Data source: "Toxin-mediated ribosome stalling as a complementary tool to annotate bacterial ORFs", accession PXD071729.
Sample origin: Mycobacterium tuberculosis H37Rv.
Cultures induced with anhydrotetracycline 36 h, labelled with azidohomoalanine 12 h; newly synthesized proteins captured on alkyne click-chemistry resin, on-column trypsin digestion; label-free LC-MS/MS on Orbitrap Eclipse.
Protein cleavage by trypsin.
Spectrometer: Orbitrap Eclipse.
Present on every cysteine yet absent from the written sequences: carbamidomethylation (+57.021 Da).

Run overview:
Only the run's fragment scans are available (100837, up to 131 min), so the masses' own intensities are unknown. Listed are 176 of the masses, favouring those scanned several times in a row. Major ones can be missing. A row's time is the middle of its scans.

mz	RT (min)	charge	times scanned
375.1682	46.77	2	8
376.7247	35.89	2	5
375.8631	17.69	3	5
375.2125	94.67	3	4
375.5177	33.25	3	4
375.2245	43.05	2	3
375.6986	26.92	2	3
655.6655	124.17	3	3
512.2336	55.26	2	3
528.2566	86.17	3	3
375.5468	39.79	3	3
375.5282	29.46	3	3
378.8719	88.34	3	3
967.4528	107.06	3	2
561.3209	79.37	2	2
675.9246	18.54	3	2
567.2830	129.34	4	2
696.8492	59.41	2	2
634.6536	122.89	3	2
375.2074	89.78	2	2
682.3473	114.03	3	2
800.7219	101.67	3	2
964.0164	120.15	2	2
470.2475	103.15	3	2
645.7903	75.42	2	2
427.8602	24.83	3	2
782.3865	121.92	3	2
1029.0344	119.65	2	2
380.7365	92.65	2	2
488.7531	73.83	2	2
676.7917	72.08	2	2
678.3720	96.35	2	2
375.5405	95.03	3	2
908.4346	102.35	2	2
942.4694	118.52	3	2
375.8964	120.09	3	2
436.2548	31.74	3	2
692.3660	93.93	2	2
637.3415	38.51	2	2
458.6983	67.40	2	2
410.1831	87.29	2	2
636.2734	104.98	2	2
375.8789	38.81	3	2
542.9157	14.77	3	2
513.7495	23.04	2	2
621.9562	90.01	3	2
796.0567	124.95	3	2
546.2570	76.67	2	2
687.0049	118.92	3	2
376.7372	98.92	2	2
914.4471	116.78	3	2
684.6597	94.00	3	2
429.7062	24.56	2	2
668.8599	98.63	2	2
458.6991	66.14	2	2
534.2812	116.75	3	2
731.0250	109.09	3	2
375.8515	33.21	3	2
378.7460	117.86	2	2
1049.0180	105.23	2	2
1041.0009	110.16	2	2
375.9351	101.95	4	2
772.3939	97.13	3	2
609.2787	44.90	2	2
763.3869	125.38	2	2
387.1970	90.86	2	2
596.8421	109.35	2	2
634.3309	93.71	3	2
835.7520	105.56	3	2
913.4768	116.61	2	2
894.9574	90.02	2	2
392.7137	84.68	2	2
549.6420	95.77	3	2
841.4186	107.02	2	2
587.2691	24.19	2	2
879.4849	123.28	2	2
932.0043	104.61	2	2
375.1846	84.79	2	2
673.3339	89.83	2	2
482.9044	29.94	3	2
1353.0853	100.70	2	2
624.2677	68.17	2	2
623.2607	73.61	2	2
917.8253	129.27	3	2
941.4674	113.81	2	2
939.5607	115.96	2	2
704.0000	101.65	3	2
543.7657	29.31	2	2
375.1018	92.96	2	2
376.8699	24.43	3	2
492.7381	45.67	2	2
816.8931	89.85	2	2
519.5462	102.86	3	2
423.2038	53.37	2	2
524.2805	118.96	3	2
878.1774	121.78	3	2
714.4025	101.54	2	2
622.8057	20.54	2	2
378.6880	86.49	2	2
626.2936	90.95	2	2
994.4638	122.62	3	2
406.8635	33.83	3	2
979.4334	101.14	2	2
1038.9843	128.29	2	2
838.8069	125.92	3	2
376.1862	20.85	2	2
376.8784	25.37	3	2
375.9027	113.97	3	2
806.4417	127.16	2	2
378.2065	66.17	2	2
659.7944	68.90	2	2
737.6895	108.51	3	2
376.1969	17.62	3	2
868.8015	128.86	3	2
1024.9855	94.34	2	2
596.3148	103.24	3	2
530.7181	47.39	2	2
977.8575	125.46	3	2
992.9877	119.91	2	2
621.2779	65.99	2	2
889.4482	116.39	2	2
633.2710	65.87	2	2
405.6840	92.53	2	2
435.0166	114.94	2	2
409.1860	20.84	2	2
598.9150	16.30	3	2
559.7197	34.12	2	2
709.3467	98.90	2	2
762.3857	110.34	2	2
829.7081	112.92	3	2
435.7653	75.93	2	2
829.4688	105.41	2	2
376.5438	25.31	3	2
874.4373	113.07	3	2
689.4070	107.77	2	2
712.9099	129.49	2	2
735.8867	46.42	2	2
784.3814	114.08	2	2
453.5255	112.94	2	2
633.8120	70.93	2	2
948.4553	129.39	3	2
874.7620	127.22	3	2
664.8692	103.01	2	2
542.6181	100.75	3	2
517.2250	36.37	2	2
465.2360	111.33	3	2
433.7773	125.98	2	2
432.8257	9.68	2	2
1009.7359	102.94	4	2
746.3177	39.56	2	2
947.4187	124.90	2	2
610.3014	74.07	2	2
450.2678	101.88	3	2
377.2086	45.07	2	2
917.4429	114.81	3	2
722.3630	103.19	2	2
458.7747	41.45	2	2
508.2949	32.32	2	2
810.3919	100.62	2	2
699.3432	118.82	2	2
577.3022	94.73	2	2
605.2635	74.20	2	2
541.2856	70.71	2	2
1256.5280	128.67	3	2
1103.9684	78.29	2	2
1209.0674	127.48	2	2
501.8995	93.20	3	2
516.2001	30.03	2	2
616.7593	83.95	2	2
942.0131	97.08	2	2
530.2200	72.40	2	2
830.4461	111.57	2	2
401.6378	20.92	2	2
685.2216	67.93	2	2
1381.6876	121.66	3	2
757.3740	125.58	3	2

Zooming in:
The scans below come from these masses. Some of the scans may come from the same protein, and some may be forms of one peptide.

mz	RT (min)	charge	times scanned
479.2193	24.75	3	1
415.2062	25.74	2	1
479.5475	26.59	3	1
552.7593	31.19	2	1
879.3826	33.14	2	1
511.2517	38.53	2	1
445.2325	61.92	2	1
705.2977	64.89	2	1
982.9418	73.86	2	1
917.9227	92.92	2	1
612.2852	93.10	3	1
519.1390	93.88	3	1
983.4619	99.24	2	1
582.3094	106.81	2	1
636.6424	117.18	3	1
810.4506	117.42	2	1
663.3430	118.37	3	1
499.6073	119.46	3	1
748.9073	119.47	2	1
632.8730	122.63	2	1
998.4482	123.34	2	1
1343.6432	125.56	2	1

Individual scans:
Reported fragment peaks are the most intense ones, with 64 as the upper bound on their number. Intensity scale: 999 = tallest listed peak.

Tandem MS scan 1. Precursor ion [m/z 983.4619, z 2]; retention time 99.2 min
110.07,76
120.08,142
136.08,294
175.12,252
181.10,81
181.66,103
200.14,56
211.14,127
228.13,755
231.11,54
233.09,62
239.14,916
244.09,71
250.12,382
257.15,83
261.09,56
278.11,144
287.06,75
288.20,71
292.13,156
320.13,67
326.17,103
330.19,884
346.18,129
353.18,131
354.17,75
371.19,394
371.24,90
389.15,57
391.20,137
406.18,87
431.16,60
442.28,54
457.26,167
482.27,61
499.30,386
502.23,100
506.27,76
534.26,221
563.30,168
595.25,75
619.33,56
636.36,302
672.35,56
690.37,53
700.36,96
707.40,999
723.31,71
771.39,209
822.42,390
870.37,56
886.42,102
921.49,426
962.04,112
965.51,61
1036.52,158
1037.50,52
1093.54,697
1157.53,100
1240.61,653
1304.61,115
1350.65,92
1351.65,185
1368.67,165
Ions assigned: 175.12 = y1; 288.20 = y2; 506.27 = y4; 563.30 = y5; 700.36 = y6; 771.39 = y7; 886.42 = y8; 1157.53 = y11; 1304.61 = y12; 257.15 = b2; 371.19 = b3; 534.26 = b4; 371.24 = y3-CH4SO; 442.28 = y4-CH4SO; 499.30 = y5-CH4SO; 636.36 = y6-CH4SO; 707.40 = y7-CH4SO; 822.42 = y8-CH4SO; 921.49 = y9-CH4SO; 1036.52 = y10-CH4SO; 1093.54 = y11-CH4SO; 1240.61 = y12-CH4SO; 1368.67 = y13-CH4SO; 239.14 = b2-H2O; 353.18 = b3-H2O; 354.17 = b3-NH3; 320.13 = int(FGD); 391.20 = int(INY); 406.18 = int(NYQ); 110.07 = imm(H); 120.08 = imm(F); 136.08 = imm(Y)
Call: (+42.01)-TINYQFGDVDAHGAM(+15.99)IR (0.99)

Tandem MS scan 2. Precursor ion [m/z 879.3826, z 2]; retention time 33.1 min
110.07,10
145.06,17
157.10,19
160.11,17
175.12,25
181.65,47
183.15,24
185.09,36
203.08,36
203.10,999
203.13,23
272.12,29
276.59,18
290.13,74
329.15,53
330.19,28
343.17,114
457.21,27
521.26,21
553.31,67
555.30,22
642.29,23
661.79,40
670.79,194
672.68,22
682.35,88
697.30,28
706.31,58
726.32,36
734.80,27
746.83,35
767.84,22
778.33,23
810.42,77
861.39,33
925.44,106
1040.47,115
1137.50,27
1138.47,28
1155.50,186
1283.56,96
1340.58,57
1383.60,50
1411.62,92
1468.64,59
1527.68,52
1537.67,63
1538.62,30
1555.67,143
Ions assigned: 203.10 = y2; 290.13 = y3; 343.17 = b3; 553.31 = b5; 682.35 = b6; 810.42 = b7; 925.44 = b8; 1040.47 = b9; 1155.50 = b10; 1283.56 = b11; 642.29 = b11^2+; 1340.58 = b12; 670.79 = b12^2+; 1411.62 = b13; 706.31 = b13^2+; 1468.64 = b14; 1555.67 = b15; 778.33 = b15^2+; 185.09 = y2-H2O; 272.12 = y3-H2O; 329.15 = y4-H2O; 457.21 = y6-H2O; 1137.50 = b10-H2O; 1138.47 = b10-NH3; 661.79 = b12-H2O^2+; 697.30 = b13-H2O^2+; 726.32 = b14-NH3^2+; 1537.67 = b15-H2O; 1538.62 = b15-NH3; 1527.68 = a15; 145.06 = int(GS)
Call: DARPIEQDDDQGAGSPS (0.99)

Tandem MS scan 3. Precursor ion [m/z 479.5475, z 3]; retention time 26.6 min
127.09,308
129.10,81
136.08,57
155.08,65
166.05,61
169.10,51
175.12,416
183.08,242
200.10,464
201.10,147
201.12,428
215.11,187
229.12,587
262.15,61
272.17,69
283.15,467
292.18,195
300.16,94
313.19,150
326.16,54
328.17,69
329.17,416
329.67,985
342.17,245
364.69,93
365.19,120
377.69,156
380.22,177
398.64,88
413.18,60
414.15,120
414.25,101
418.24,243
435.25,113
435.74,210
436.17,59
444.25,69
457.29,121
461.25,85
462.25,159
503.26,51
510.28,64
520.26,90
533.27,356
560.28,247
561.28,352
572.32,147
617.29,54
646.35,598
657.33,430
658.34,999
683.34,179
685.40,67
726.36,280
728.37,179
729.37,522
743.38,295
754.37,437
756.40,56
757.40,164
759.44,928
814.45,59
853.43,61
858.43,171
Ions assigned: 175.12 = y1; 272.17 = y2; 457.29 = y4; 572.32 = y5; 685.40 = y6; 814.45 = y7
Call: CGSCSAEIN(+0.98)GKPR (0.85)

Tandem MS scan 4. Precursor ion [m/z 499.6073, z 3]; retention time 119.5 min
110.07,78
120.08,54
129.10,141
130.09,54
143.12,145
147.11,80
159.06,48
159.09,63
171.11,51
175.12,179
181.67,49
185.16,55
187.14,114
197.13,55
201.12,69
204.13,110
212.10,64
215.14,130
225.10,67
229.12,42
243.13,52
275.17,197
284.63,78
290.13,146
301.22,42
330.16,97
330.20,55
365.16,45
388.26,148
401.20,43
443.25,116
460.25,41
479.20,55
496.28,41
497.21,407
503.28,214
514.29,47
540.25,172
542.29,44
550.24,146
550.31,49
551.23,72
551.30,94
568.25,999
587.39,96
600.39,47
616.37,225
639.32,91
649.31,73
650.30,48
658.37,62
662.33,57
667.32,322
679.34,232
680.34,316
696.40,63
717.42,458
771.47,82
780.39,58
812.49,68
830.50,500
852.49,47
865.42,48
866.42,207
Ions assigned: 147.11 = y1; 204.13 = y2; 275.17 = y3; 388.26 = y4; 503.28 = y5; 616.37 = y6; 717.42 = y7; 830.50 = y8; 225.10 = b2; 497.21 = b5; 568.25 = b6; 284.63 = b6^2+; 667.32 = b7; 780.39 = b8; 129.10 = y1-H2O; 130.09 = y1-NH3; 812.49 = y8-H2O; 365.16 = b4-H2O; 479.20 = b5-H2O; 550.24 = b6-H2O; 551.23 = b6-NH3; 649.31 = b7-H2O; 650.30 = b7-NH3; 540.25 = a6; 639.32 = a7; 143.12 = int(AV-CO); 171.11 = int(AV); 187.14 = int(LT-CO); 197.13 = int(LT-H2O); 201.12 = int(LD-CO); 215.14 = int(LT); 229.12 = int(LD); 330.16 = int(TLD); 443.25 = int(LTLD); 110.07 = imm(H)
Call: HSGTNAVLTLDIAGK (0.99)

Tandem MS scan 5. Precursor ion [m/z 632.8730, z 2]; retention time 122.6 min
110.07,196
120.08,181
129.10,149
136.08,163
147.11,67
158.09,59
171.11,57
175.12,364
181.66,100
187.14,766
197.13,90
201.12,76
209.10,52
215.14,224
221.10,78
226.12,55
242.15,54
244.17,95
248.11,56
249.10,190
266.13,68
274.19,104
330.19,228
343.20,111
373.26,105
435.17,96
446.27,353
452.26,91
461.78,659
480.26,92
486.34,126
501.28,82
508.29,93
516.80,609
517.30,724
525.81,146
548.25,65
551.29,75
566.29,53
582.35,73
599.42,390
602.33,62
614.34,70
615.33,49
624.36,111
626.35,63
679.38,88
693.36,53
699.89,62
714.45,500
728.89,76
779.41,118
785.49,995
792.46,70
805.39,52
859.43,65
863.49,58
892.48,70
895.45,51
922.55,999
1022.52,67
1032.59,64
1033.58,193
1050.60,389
Ions assigned: 175.12 = y1; 274.19 = y2; 373.26 = y3; 486.34 = y4; 599.42 = y5; 714.45 = y6; 785.49 = y7; 922.55 = y8; 461.78 = y8^2+; 1050.60 = y9; 525.81 = y9^2+; 582.35 = y10^2+; 215.14 = b2; 343.20 = b3; 480.26 = b4; 551.29 = b5; 779.41 = b7; 892.48 = b8; 158.09 = y1-NH3; 1032.59 = y9-H2O; 1033.58 = y9-NH3; 516.80 = y9-H2O^2+; 197.13 = b2-H2O; 187.14 = a2; 452.26 = a4; 624.36 = p-NH3^2+; 209.10 = int(HA); 242.15 = int(IQ); 266.13 = int(QH); 110.07 = imm(H); 517.30 = y9-H2O^2+ isotope
Call: TIQHADLLVVR (0.99)

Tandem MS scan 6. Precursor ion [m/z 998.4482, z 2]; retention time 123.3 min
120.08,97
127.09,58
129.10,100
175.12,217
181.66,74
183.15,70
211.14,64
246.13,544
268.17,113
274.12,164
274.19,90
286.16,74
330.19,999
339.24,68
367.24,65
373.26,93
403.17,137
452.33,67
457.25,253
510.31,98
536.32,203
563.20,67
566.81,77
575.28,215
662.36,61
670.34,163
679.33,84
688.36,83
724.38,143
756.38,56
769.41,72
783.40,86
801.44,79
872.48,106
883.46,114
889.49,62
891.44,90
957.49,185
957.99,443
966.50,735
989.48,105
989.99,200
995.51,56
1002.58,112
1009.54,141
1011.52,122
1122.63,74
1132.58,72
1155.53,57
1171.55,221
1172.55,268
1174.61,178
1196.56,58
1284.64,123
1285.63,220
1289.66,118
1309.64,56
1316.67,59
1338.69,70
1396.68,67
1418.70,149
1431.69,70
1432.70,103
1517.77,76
Ions assigned: 175.12 = y1; 274.19 = y2; 373.26 = y3; 510.31 = y4; 670.34 = y5; 769.41 = y6; 883.46 = y7; 1011.52 = y8; 1171.55 = y9; 1284.64 = y10; 1431.69 = y11; 274.12 = b2; 403.17 = b3; 563.20 = b4; 246.13 = a2; 120.08 = imm(F); 1172.55 = y9 isotope; 1285.63 = y10 isotope; 1432.70 = y11 isotope
Call: CIECFLCQNVCHVVR via the M+2 peak (0.99)

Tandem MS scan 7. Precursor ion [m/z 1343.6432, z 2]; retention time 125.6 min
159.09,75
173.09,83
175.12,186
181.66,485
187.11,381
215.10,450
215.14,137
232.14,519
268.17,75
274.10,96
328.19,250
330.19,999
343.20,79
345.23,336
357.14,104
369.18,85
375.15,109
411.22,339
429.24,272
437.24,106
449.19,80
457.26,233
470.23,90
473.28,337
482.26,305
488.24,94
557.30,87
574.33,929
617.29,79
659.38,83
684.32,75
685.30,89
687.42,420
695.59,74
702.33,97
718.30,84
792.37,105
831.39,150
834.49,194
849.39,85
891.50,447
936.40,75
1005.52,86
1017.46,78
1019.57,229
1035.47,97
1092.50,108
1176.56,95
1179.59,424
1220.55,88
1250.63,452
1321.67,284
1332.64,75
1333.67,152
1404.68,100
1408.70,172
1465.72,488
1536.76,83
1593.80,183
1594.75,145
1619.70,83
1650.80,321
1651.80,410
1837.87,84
Ions assigned: 175.12 = y1; 232.14 = y2; 345.23 = y3; 473.28 = y4; 574.33 = y5; 687.42 = y6; 834.49 = y7; 891.50 = y8; 1019.57 = y9; 1179.59 = y10; 1250.63 = y11; 1321.67 = y12; 1408.70 = y13; 1465.72 = y14; 1536.76 = y15; 1593.80 = y16; 1650.80 = y17; 215.10 = b2; 328.19 = b3; 429.24 = b4; 702.33 = b7; 1035.47 = b9; 1092.50 = b10; 1220.55 = b12; 557.30 = y5-NH3; 411.22 = b4-H2O; 482.26 = b5-H2O; 684.32 = b7-H2O; 831.39 = b8-H2O; 1017.46 = b9-H2O; 187.11 = a2; 173.09 = int(TA); 215.14 = int(LT); 274.10 = int(ASD); 343.20 = int(ITQ); 375.15 = int(TASD); 159.09 = imm(W); 1651.80 = y17 isotope
Call: DVLTASDFWGGAGSAACQGFITQLGR via the M+1 peak (0.99)

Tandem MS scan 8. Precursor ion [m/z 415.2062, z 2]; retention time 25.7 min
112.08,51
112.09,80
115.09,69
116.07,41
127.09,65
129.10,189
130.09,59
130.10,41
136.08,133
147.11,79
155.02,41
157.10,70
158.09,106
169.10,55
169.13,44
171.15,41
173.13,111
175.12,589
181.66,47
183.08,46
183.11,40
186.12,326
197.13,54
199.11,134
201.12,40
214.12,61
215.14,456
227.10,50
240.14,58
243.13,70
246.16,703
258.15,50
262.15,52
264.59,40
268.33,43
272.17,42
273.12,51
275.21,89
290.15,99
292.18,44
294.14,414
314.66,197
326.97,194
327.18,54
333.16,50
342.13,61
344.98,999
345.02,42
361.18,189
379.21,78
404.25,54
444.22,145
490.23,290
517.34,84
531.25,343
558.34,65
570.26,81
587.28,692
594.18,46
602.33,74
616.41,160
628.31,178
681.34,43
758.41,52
Ions assigned: 175.12 = y1; 246.16 = y2; 361.18 = y3; 490.23 = y4; 587.28 = y5; 294.14 = y5^2+; 243.13 = b2; 158.09 = y1-NH3; 570.26 = y5-NH3; 215.14 = a2; 342.13 = int(PED); 112.09 = imm(R-NH3)
Call: LEPEDAR (0.99)

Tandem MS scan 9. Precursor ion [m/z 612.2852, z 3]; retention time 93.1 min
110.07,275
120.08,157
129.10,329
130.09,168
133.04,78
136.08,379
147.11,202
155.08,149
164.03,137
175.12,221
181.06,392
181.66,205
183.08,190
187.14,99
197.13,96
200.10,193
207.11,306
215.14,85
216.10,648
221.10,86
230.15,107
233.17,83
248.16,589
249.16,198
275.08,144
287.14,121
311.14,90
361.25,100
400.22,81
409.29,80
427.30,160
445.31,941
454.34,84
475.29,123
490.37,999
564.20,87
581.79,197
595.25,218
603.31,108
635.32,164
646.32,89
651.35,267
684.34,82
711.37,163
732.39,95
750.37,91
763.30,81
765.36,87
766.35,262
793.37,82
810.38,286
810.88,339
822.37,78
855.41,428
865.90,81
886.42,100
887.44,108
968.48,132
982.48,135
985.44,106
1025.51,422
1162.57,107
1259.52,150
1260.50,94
Ions assigned: 147.11 = y1; 248.16 = y2; 361.25 = y3; 475.29 = y4; 635.32 = y5; 855.41 = y7; 968.48 = y8; 1025.51 = y9; 1162.57 = y10; 581.79 = y10^2+; 646.32 = y11^2+; 810.38 = y14^2+; 216.10 = b2; 287.14 = b3; 129.10 = y1-H2O; 130.09 = y1-NH3; 230.15 = y2-H2O; 766.35 = y13-NH3^2+; 865.90 = y15-NH3^2+; 110.07 = imm(H); 133.04 = imm(C(cam)); 136.08 = imm(Y); 810.88 = y14^2+ isotope
Call: SQAQEEHGLGYCNITK (0.99)

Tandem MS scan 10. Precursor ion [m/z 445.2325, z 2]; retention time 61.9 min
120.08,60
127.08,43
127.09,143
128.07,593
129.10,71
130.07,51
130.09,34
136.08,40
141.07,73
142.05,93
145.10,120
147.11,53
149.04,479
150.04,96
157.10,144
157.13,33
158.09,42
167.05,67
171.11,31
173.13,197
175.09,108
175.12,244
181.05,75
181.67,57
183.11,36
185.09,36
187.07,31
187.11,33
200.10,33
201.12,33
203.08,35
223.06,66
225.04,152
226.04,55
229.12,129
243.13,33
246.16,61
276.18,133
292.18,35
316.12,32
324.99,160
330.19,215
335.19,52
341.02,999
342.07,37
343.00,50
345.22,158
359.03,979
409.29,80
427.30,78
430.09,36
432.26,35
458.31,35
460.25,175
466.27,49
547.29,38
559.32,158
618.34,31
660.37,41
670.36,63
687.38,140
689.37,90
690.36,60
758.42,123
Ions assigned: 175.12 = y1; 246.16 = y2; 345.22 = y3; 460.25 = y4; 559.32 = y5; 687.38 = y6; 758.42 = y7; 203.08 = b2; 158.09 = y1-NH3; 670.36 = y6-NH3; 335.19 = y6-H2O^2+; 175.09 = a2
Call: MAQVDVAR (0.99)

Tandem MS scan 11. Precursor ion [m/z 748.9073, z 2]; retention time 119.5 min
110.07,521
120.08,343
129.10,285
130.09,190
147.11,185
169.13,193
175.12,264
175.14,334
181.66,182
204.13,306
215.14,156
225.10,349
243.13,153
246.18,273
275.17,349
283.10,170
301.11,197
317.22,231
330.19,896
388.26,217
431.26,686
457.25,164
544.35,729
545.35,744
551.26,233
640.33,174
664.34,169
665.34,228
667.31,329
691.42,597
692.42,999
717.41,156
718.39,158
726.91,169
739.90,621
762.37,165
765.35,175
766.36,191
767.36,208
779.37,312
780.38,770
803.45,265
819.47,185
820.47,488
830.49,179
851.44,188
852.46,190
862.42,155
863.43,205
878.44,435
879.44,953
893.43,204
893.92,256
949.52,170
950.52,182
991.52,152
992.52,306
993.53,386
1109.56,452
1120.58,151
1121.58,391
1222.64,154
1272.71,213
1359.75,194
The same neutral mass as scan 4, in a different charge state and at about the same time. Shared peaks include that scan's b2, b7, y1, y2, y3, y4, y7 and y8.
Ions assigned: 147.11 = y1; 204.13 = y2; 275.17 = y3; 388.26 = y4; 717.41 = y7; 830.49 = y8; 1272.71 = y13; 1359.75 = y14; 225.10 = b2; 667.31 = b7; 1109.56 = b11; 1222.64 = b12; 129.10 = y1-H2O; 130.09 = y1-NH3; 863.43 = b9-H2O; 739.90 = p-H2O^2+; 110.07 = imm(H)
Call: HSGTNAVLTLDIAGK (0.99)

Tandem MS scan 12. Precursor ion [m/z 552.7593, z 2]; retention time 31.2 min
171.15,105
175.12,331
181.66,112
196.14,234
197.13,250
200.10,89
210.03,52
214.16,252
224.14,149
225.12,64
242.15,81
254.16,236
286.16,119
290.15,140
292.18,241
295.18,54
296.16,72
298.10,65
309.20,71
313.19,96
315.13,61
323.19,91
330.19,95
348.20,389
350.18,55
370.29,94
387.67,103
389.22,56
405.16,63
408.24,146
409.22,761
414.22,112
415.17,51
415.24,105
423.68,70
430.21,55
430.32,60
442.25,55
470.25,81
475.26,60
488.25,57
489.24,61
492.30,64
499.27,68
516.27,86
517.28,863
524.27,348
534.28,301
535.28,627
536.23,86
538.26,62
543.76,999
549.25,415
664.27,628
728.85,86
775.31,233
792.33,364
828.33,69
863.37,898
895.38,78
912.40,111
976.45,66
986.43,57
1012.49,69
Ions assigned: 175.12 = y1; 290.15 = y2; 389.22 = y3; 549.25 = y4; 664.27 = y5; 792.33 = y6; 863.37 = y7; 976.45 = y8; 242.15 = b2; 313.19 = b3; 775.31 = y6-NH3; 387.67 = y6-H2O^2+; 423.68 = y7-NH3^2+; 224.14 = b2-H2O; 225.12 = b2-NH3; 295.18 = b3-H2O; 296.16 = b3-NH3; 538.26 = b5-H2O; 912.40 = b8-H2O; 214.16 = a2; 543.76 = p-H2O^2+; 200.10 = int(AQ); 315.13 = int(AQD)
Call: QLAQDCVDR (0.99)

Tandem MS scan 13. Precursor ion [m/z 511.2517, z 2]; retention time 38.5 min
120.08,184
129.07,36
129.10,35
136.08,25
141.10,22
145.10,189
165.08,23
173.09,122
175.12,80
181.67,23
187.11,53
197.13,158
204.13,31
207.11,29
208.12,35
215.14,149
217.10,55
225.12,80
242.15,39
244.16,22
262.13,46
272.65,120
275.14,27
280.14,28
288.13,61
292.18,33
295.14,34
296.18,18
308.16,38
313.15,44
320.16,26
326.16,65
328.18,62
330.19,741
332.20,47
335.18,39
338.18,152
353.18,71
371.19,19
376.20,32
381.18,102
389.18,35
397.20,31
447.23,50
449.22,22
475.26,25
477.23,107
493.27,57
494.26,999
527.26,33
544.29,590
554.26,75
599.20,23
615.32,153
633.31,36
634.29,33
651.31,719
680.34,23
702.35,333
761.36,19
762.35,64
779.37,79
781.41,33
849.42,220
Ions assigned: 175.12 = y1; 338.18 = y2; 554.26 = y4; 651.31 = y5; 326.16 = y5^2+; 779.37 = y6; 371.19 = b3; 449.22 = y3-H2O; 633.31 = y5-H2O; 634.29 = y5-NH3; 761.36 = y6-H2O; 762.35 = y6-NH3; 381.18 = y6-H2O^2+; 225.12 = b2-H2O; 353.18 = b3-H2O; 215.14 = a2; 295.14 = int(QPS-H2O); 313.15 = int(QPS); 136.08 = imm(Y)
Call: ELQPSEYR (0.99)
Probable second peptide in the scan: TAFSAPGGGTR, 2+, precursor 511.26. Ions: 173.09 = b2; 320.16 = b3; 447.23 = y5; 544.29 = y6; 615.32 = y7; 702.35 = y8; 849.42 = y9

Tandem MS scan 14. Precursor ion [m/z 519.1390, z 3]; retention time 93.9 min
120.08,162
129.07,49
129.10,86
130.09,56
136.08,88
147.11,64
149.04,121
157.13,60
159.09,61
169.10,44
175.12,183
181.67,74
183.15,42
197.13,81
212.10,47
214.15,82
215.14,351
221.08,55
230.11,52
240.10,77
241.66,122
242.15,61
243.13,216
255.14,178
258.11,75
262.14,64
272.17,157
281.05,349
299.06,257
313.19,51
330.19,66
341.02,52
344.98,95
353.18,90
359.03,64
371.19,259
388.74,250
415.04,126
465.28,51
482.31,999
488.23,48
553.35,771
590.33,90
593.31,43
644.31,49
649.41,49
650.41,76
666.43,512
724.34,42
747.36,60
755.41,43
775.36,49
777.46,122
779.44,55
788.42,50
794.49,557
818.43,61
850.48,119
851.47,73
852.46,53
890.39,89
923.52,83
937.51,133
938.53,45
Ions assigned: none made
Call: unidentified
A peptide near this m/z would explain some peaks: LEQLAPLPR, 2+, precursor 518.81. Ions: 175.12 = y1; 243.13 = b2; 272.17 = y2; 371.19 = b3; 482.31 = y4; 553.35 = y5; 666.43 = y6; 794.49 = y7

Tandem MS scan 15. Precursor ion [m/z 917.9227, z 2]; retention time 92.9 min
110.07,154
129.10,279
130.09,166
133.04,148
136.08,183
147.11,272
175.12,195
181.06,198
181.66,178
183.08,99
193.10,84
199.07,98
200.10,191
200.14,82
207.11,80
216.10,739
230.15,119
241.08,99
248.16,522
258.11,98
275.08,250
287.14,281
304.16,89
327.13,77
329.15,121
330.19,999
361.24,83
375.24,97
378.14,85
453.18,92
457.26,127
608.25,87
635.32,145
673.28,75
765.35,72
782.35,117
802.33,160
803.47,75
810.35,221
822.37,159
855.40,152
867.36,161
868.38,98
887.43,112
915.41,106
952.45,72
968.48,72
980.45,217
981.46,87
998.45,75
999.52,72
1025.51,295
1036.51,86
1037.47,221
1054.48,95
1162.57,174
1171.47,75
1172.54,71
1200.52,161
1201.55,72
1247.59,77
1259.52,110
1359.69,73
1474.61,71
Same neutral mass as scan 9, in a different charge state and at about the same time. Recurring here: scan 9's y1, y2, y3, y5, y7, y8, y9 and y10.
Ions assigned: 147.11 = y1; 248.16 = y2; 361.24 = y3; 635.32 = y5; 855.40 = y7; 968.48 = y8; 1025.51 = y9; 1162.57 = y10; 216.10 = b2; 287.14 = b3; 673.28 = b6; 810.35 = b7; 867.36 = b8; 980.45 = b9; 1037.47 = b10; 1200.52 = b11; 1474.61 = b13; 129.10 = y1-H2O; 130.09 = y1-NH3; 230.15 = y2-H2O; 199.07 = b2-NH3; 782.35 = a7; 952.45 = a9; 1172.54 = a11; 200.10 = int(QA); 258.11 = int(QE); 275.08 = int(CN); 329.15 = int(AQE); 453.18 = int(EEHG); 110.07 = imm(H); 133.04 = imm(C(cam)); 136.08 = imm(Y)
Call: SQAQEEHGLGYCNITK (0.99)

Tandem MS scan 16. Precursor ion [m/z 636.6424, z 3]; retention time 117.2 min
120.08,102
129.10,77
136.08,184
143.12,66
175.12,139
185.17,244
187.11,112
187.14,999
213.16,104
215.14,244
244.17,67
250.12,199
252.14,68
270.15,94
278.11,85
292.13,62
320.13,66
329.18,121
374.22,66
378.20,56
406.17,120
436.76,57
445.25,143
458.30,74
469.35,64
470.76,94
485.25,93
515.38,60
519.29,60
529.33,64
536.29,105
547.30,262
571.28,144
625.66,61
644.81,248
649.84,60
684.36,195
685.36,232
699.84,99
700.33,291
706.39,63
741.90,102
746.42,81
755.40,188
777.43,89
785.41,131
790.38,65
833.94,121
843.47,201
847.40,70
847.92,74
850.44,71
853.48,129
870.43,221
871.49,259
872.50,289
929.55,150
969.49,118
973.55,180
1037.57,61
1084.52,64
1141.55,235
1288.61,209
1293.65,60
Ions assigned: 175.12 = y1; 547.30 = y5; 684.36 = y6; 755.40 = y7; 378.20 = y7^2+; 870.43 = y8; 969.49 = y9; 485.25 = y9^2+; 1084.52 = y10; 1141.55 = y11; 571.28 = y11^2+; 1288.61 = y12; 644.81 = y12^2+; 847.40 = y15^2+; 215.14 = b2; 329.18 = b3; 699.84 = y13-H2O^2+; 700.33 = y13-NH3^2+; 187.14 = a2; 250.12 = int(NY-CO); 278.11 = int(NY); 292.13 = int(YQ); 320.13 = int(FGD); 406.17 = int(NYQ); 120.08 = imm(F); 136.08 = imm(Y)
Call: TINYQFGDVDAHGAMIR (0.99)
Probable second peptide in the scan: IVTGGVESALAAHAVEPPPSTLAAQR, 4+, precursor 636.35. Ions: 213.16 = b2; 374.22 = y3; 445.25 = y4; 746.42 = y7; 843.47 = y8; 1037.57 = y10

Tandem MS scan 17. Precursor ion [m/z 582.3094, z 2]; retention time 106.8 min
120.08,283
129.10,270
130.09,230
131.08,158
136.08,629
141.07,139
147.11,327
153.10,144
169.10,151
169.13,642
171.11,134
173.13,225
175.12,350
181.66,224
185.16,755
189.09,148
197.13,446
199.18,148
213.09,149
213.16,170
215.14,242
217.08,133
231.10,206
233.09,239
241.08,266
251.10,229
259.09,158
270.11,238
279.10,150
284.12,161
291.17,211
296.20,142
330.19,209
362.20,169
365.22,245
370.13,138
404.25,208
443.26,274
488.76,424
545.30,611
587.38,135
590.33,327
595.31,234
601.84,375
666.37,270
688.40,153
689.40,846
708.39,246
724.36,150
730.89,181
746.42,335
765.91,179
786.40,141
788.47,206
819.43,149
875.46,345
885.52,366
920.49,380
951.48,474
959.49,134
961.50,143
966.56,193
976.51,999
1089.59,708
Ions assigned: 147.11 = y1; 291.17 = y3; 404.25 = y4; 590.33 = y5; 689.40 = y6; 788.47 = y7; 885.52 = y8; 443.26 = y8^2+; 279.10 = b2; 129.10 = y1-H2O; 130.09 = y1-NH3; 251.10 = a2; 296.20 = int(PVV); 136.08 = imm(Y)
Call: YDPVVWLGSK (0.99)
Probable second peptide in the scan: ASEEEILTEIRDSQK, 3+, precursor 583.30. Ions: 362.20 = y3; 746.42 = y6; 875.46 = y7; 976.51 = y8; 1089.59 = y9

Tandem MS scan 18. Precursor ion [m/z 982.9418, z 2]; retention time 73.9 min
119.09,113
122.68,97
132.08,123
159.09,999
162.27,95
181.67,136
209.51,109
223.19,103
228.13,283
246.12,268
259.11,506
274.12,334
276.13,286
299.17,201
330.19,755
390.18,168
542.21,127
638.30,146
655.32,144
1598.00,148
Ions assigned: 276.13 = y2; 228.13 = b2; 299.17 = b3; 655.32 = b7; 638.30 = b7-NH3; 246.12 = int(SW-CO); 274.12 = int(SW); 159.09 = imm(W)
Call: VQAAGNNMAQTDSAVGSSWA (0.60)

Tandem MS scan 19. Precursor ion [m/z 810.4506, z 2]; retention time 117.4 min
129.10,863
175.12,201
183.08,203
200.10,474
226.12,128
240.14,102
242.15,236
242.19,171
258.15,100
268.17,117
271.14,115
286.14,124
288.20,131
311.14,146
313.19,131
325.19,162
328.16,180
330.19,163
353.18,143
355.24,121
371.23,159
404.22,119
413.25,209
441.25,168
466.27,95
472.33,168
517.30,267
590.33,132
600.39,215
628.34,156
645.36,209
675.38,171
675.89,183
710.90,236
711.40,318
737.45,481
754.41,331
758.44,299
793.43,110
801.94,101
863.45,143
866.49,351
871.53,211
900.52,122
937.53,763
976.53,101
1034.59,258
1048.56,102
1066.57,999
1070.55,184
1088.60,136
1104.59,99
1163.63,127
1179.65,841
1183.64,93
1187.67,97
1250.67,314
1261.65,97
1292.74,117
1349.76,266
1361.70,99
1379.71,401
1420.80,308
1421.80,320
Ions assigned: 175.12 = y1; 288.20 = y2; 472.33 = y4; 600.39 = y5; 737.45 = y6; 866.49 = y7; 937.53 = y8; 1066.57 = y9; 1179.65 = y10; 590.33 = y10^2+; 1292.74 = y11; 1349.76 = y12; 675.38 = y12^2+; 1420.80 = y13; 710.90 = y13^2+; 200.10 = b2; 271.14 = b3; 328.16 = b4; 441.25 = b5; 754.41 = b8; 1048.56 = y9-H2O; 183.08 = b2-NH3; 311.14 = b4-NH3; 413.25 = a5; 801.94 = p-NH3^2+; 242.15 = int(AGL); 313.19 = int(QAI); 355.24 = int(AGLL); 675.89 = y12^2+ isotope; 711.40 = y13^2+ isotope; 1421.80 = y13 isotope
Call: AQAGLLEAEHQAIIR (0.99)

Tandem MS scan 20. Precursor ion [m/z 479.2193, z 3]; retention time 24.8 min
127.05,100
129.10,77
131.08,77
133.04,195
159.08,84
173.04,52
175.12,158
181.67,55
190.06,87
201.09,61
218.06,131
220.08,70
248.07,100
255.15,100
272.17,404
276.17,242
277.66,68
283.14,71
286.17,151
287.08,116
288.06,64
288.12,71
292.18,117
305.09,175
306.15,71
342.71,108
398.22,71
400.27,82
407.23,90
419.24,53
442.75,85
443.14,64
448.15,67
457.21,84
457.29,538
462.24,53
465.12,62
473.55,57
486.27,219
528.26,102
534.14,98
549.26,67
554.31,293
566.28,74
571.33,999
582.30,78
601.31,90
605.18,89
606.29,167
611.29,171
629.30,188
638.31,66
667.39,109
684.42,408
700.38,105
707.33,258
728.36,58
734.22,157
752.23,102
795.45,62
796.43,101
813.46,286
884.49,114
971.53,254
Relative to scan 3, the neutral mass is about 0.98 Da lighter. Shared peaks include that scan's y1, y2 and y4. Shifted by that mass: that scan's y5 to 571.33, y6 to 684.42, y7 to 813.46.
Ions assigned: 175.12 = y1; 272.17 = y2; 400.27 = y3; 457.29 = y4; 571.33 = y5; 286.17 = y5^2+; 684.42 = y6; 342.71 = y6^2+; 813.46 = y7; 407.23 = y7^2+; 884.49 = y8; 442.75 = y8^2+; 971.53 = y9; 486.27 = y9^2+; 566.28 = y10^2+; 638.31 = y12^2+; 218.06 = b2; 305.09 = b3; 465.12 = b4; 752.23 = b7; 255.15 = y2-NH3; 554.31 = y5-NH3; 277.66 = y5-NH3^2+; 667.39 = y6-NH3; 795.45 = y7-H2O; 796.43 = y7-NH3; 398.22 = y7-H2O^2+; 629.30 = y12-H2O^2+; 287.08 = b3-H2O; 534.14 = b5-H2O; 605.18 = b6-H2O; 734.22 = b7-H2O; 133.04 = a1; 190.06 = a2; 473.55 = p-NH3^3+; 131.08 = int(SA-CO); 159.08 = int(SA); 201.09 = int(AE); 220.08 = int(SC-CO); 248.07 = int(SC); 288.12 = int(SAE); 448.15 = int(CSAE)
Call: CGSCSAEINGKPR (0.99)
Probable second peptide in the scan: RGGGEATVTGSADTR, 3+, precursor 478.90. Ions: 276.17 = y2; 457.21 = b5; 528.26 = b6; 549.26 = y5; 606.29 = y6; 707.33 = y7; 728.36 = b8

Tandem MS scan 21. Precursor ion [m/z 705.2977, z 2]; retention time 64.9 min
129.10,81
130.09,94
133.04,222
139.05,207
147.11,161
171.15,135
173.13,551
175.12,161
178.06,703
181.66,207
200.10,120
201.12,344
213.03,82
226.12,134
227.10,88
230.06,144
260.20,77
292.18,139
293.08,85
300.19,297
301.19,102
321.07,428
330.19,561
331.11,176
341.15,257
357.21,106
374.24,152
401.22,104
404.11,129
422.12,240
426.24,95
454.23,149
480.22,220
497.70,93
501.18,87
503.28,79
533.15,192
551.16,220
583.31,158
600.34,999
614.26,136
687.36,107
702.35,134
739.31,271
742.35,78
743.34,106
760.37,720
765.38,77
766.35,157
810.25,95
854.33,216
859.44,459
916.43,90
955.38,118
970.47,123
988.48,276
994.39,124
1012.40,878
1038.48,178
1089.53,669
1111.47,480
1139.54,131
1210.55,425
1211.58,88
Ions assigned: 147.11 = y1; 260.20 = y2; 374.24 = y3; 503.28 = y4; 600.34 = y5; 760.37 = y6; 859.44 = y7; 988.48 = y8; 1089.53 = y9; 321.07 = b2; 422.12 = b3; 551.16 = b4; 810.25 = b6; 129.10 = y1-H2O; 130.09 = y1-NH3; 357.21 = y3-NH3; 583.31 = y5-NH3; 742.35 = y6-H2O; 743.34 = y6-NH3; 970.47 = y8-H2O; 404.11 = b3-H2O; 533.15 = b4-H2O; 133.04 = a1; 293.08 = a2; 341.15 = int(PEN); 454.23 = int(PENI); 501.18 = int(CPEN)
Call: CCTEVCPENIK (0.99)
Probable second peptide in the scan: TVVVGTDGSDSSMR, 2+, precursor 705.83. Ions: 175.12 = y1; 201.12 = b2; 300.19 = b3; 480.22 = y4; 739.31 = y7; 854.33 = y8; 955.38 = y9; 1012.40 = y10; 1111.47 = y11

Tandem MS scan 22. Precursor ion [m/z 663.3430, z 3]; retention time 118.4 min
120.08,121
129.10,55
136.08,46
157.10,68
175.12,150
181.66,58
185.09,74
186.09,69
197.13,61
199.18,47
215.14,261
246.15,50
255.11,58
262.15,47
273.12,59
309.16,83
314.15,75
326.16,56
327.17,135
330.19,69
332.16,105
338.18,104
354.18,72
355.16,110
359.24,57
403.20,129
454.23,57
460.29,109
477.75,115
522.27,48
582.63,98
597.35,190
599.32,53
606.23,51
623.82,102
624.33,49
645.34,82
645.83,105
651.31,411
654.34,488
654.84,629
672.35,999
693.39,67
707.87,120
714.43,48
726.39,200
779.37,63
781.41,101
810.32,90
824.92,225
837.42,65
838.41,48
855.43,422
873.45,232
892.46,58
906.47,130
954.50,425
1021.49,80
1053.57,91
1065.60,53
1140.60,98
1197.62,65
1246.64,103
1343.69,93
Compared with scan 13, the neutral mass is about 966.52 Da heavier. Shared peaks include that scan's y1, y2, y5, y5^2+ and y6.
Ions assigned: 175.12 = y1; 338.18 = y2; 651.31 = y5; 326.16 = y5^2+; 779.37 = y6; 892.46 = y7; 1021.49 = y8; 1246.64 = y10; 623.82 = y10^2+; 1343.69 = y11; 672.35 = y11^2+; 707.87 = y12^2+; 781.41 = y13^2+; 824.92 = y14^2+; 873.45 = y15^2+; 582.63 = y15^3+; 215.14 = a2; 314.15 = int(PSF-H2O); 332.16 = int(PSF); 403.20 = int(PSFA); 693.39 = int(PPKELQ); 120.08 = imm(F); 136.08 = imm(Y)
Call: EIPSFAPPKELQPSEYR (0.99)

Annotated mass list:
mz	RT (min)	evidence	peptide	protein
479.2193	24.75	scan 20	CGSCSAEINGKPR	Probable succinate dehydrogenase [iron-sulfur subunit] (Succinic dehydrogenase) (O53669)
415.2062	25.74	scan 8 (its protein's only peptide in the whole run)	LEPEDAR	mbtA (rests on one peptide)
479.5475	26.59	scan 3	CGSCSAEIN(+0.98)GKPR	Probable succinate dehydrogenase [iron-sulfur subunit] (Succinic dehydrogenase) (O53669)
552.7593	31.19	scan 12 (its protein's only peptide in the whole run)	QLAQDCVDR	caeB (rests on one peptide)
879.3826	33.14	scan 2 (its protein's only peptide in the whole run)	DARPIEQDDDQGAGSPS	Probable PhiRv1 phage protein (O06611) (rests on one peptide)
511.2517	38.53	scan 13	ELQPSEYR	Probable succinate dehydrogenase [iron-sulfur subunit] (Succinic dehydrogenase) (O53669)
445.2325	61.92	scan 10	MAQVDVAR	Probable succinate dehydrogenase [iron-sulfur subunit] (Succinic dehydrogenase) (O53669)
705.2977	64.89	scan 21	CCTEVCPENIK	Probable succinate dehydrogenase [iron-sulfur subunit] (Succinic dehydrogenase) (O53669)
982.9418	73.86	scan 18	VQAAGNNMAQTDSAVGSSWA (uncertain)	esxL (or a close relative), if the peptide is right
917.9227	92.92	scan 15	SQAQEEHGLGYCNITK	Probable succinate dehydrogenase [iron-sulfur subunit] (Succinic dehydrogenase) (O53669)
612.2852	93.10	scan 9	SQAQEEHGLGYCNITK	Probable succinate dehydrogenase [iron-sulfur subunit] (Succinic dehydrogenase) (O53669)
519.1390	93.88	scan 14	unknown	-
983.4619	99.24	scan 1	(+42.01)-TINYQFGDVDAHGAM(+15.99)IR	esxL (or a close relative)
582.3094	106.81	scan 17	YDPVVWLGSK	Probable succinate dehydrogenase [iron-sulfur subunit] (Succinic dehydrogenase) (O53669)
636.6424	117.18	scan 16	TINYQFGDVDAHGAMIR	esxL (or a close relative)
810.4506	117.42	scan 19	AQAGLLEAEHQAIIR	esxL
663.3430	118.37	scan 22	EIPSFAPPKELQPSEYR	Probable succinate dehydrogenase [iron-sulfur subunit] (Succinic dehydrogenase) (O53669)
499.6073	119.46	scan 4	HSGTNAVLTLDIAGK	rplY
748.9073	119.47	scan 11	HSGTNAVLTLDIAGK	rplY
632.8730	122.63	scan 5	TIQHADLLVVR	rplY
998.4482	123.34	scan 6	CIECFLCQNVCHVVR via the M+2 peak	Probable succinate dehydrogenase [iron-sulfur subunit] (Succinic dehydrogenase) (O53669)
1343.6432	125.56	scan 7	DVLTASDFWGGAGSAACQGFITQLGR via the M+1 peak	esxL (or a close relative)

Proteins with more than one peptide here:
- Scans 1, 7, 16 and 19: 3 peptides of ESAT-6-like protein EsxL (esxL, P9WNJ5). These scans cover residues 2-59 of its 94 residues. 2 of the peptides could also come from a close relative. Scan 18 may belong here too.
- Scans 3, 6, 9, 10, 13, 15, 17, 20, 21 and 22: 8 peptides of Probable succinate dehydrogenase [iron-sulfur subunit] (Succinic dehydrogenase) (Rv0247c, O53669). These scans cover residues 58-70, 113-137, 144-158, 191-217 and 235-244 of its 248 residues.
- Scans 4, 5 and 11: 2 peptides of Large ribosomal subunit protein bL25 (rplY, P9WHB5). These scans cover residues 58-72 and 89-99 of its 215 residues.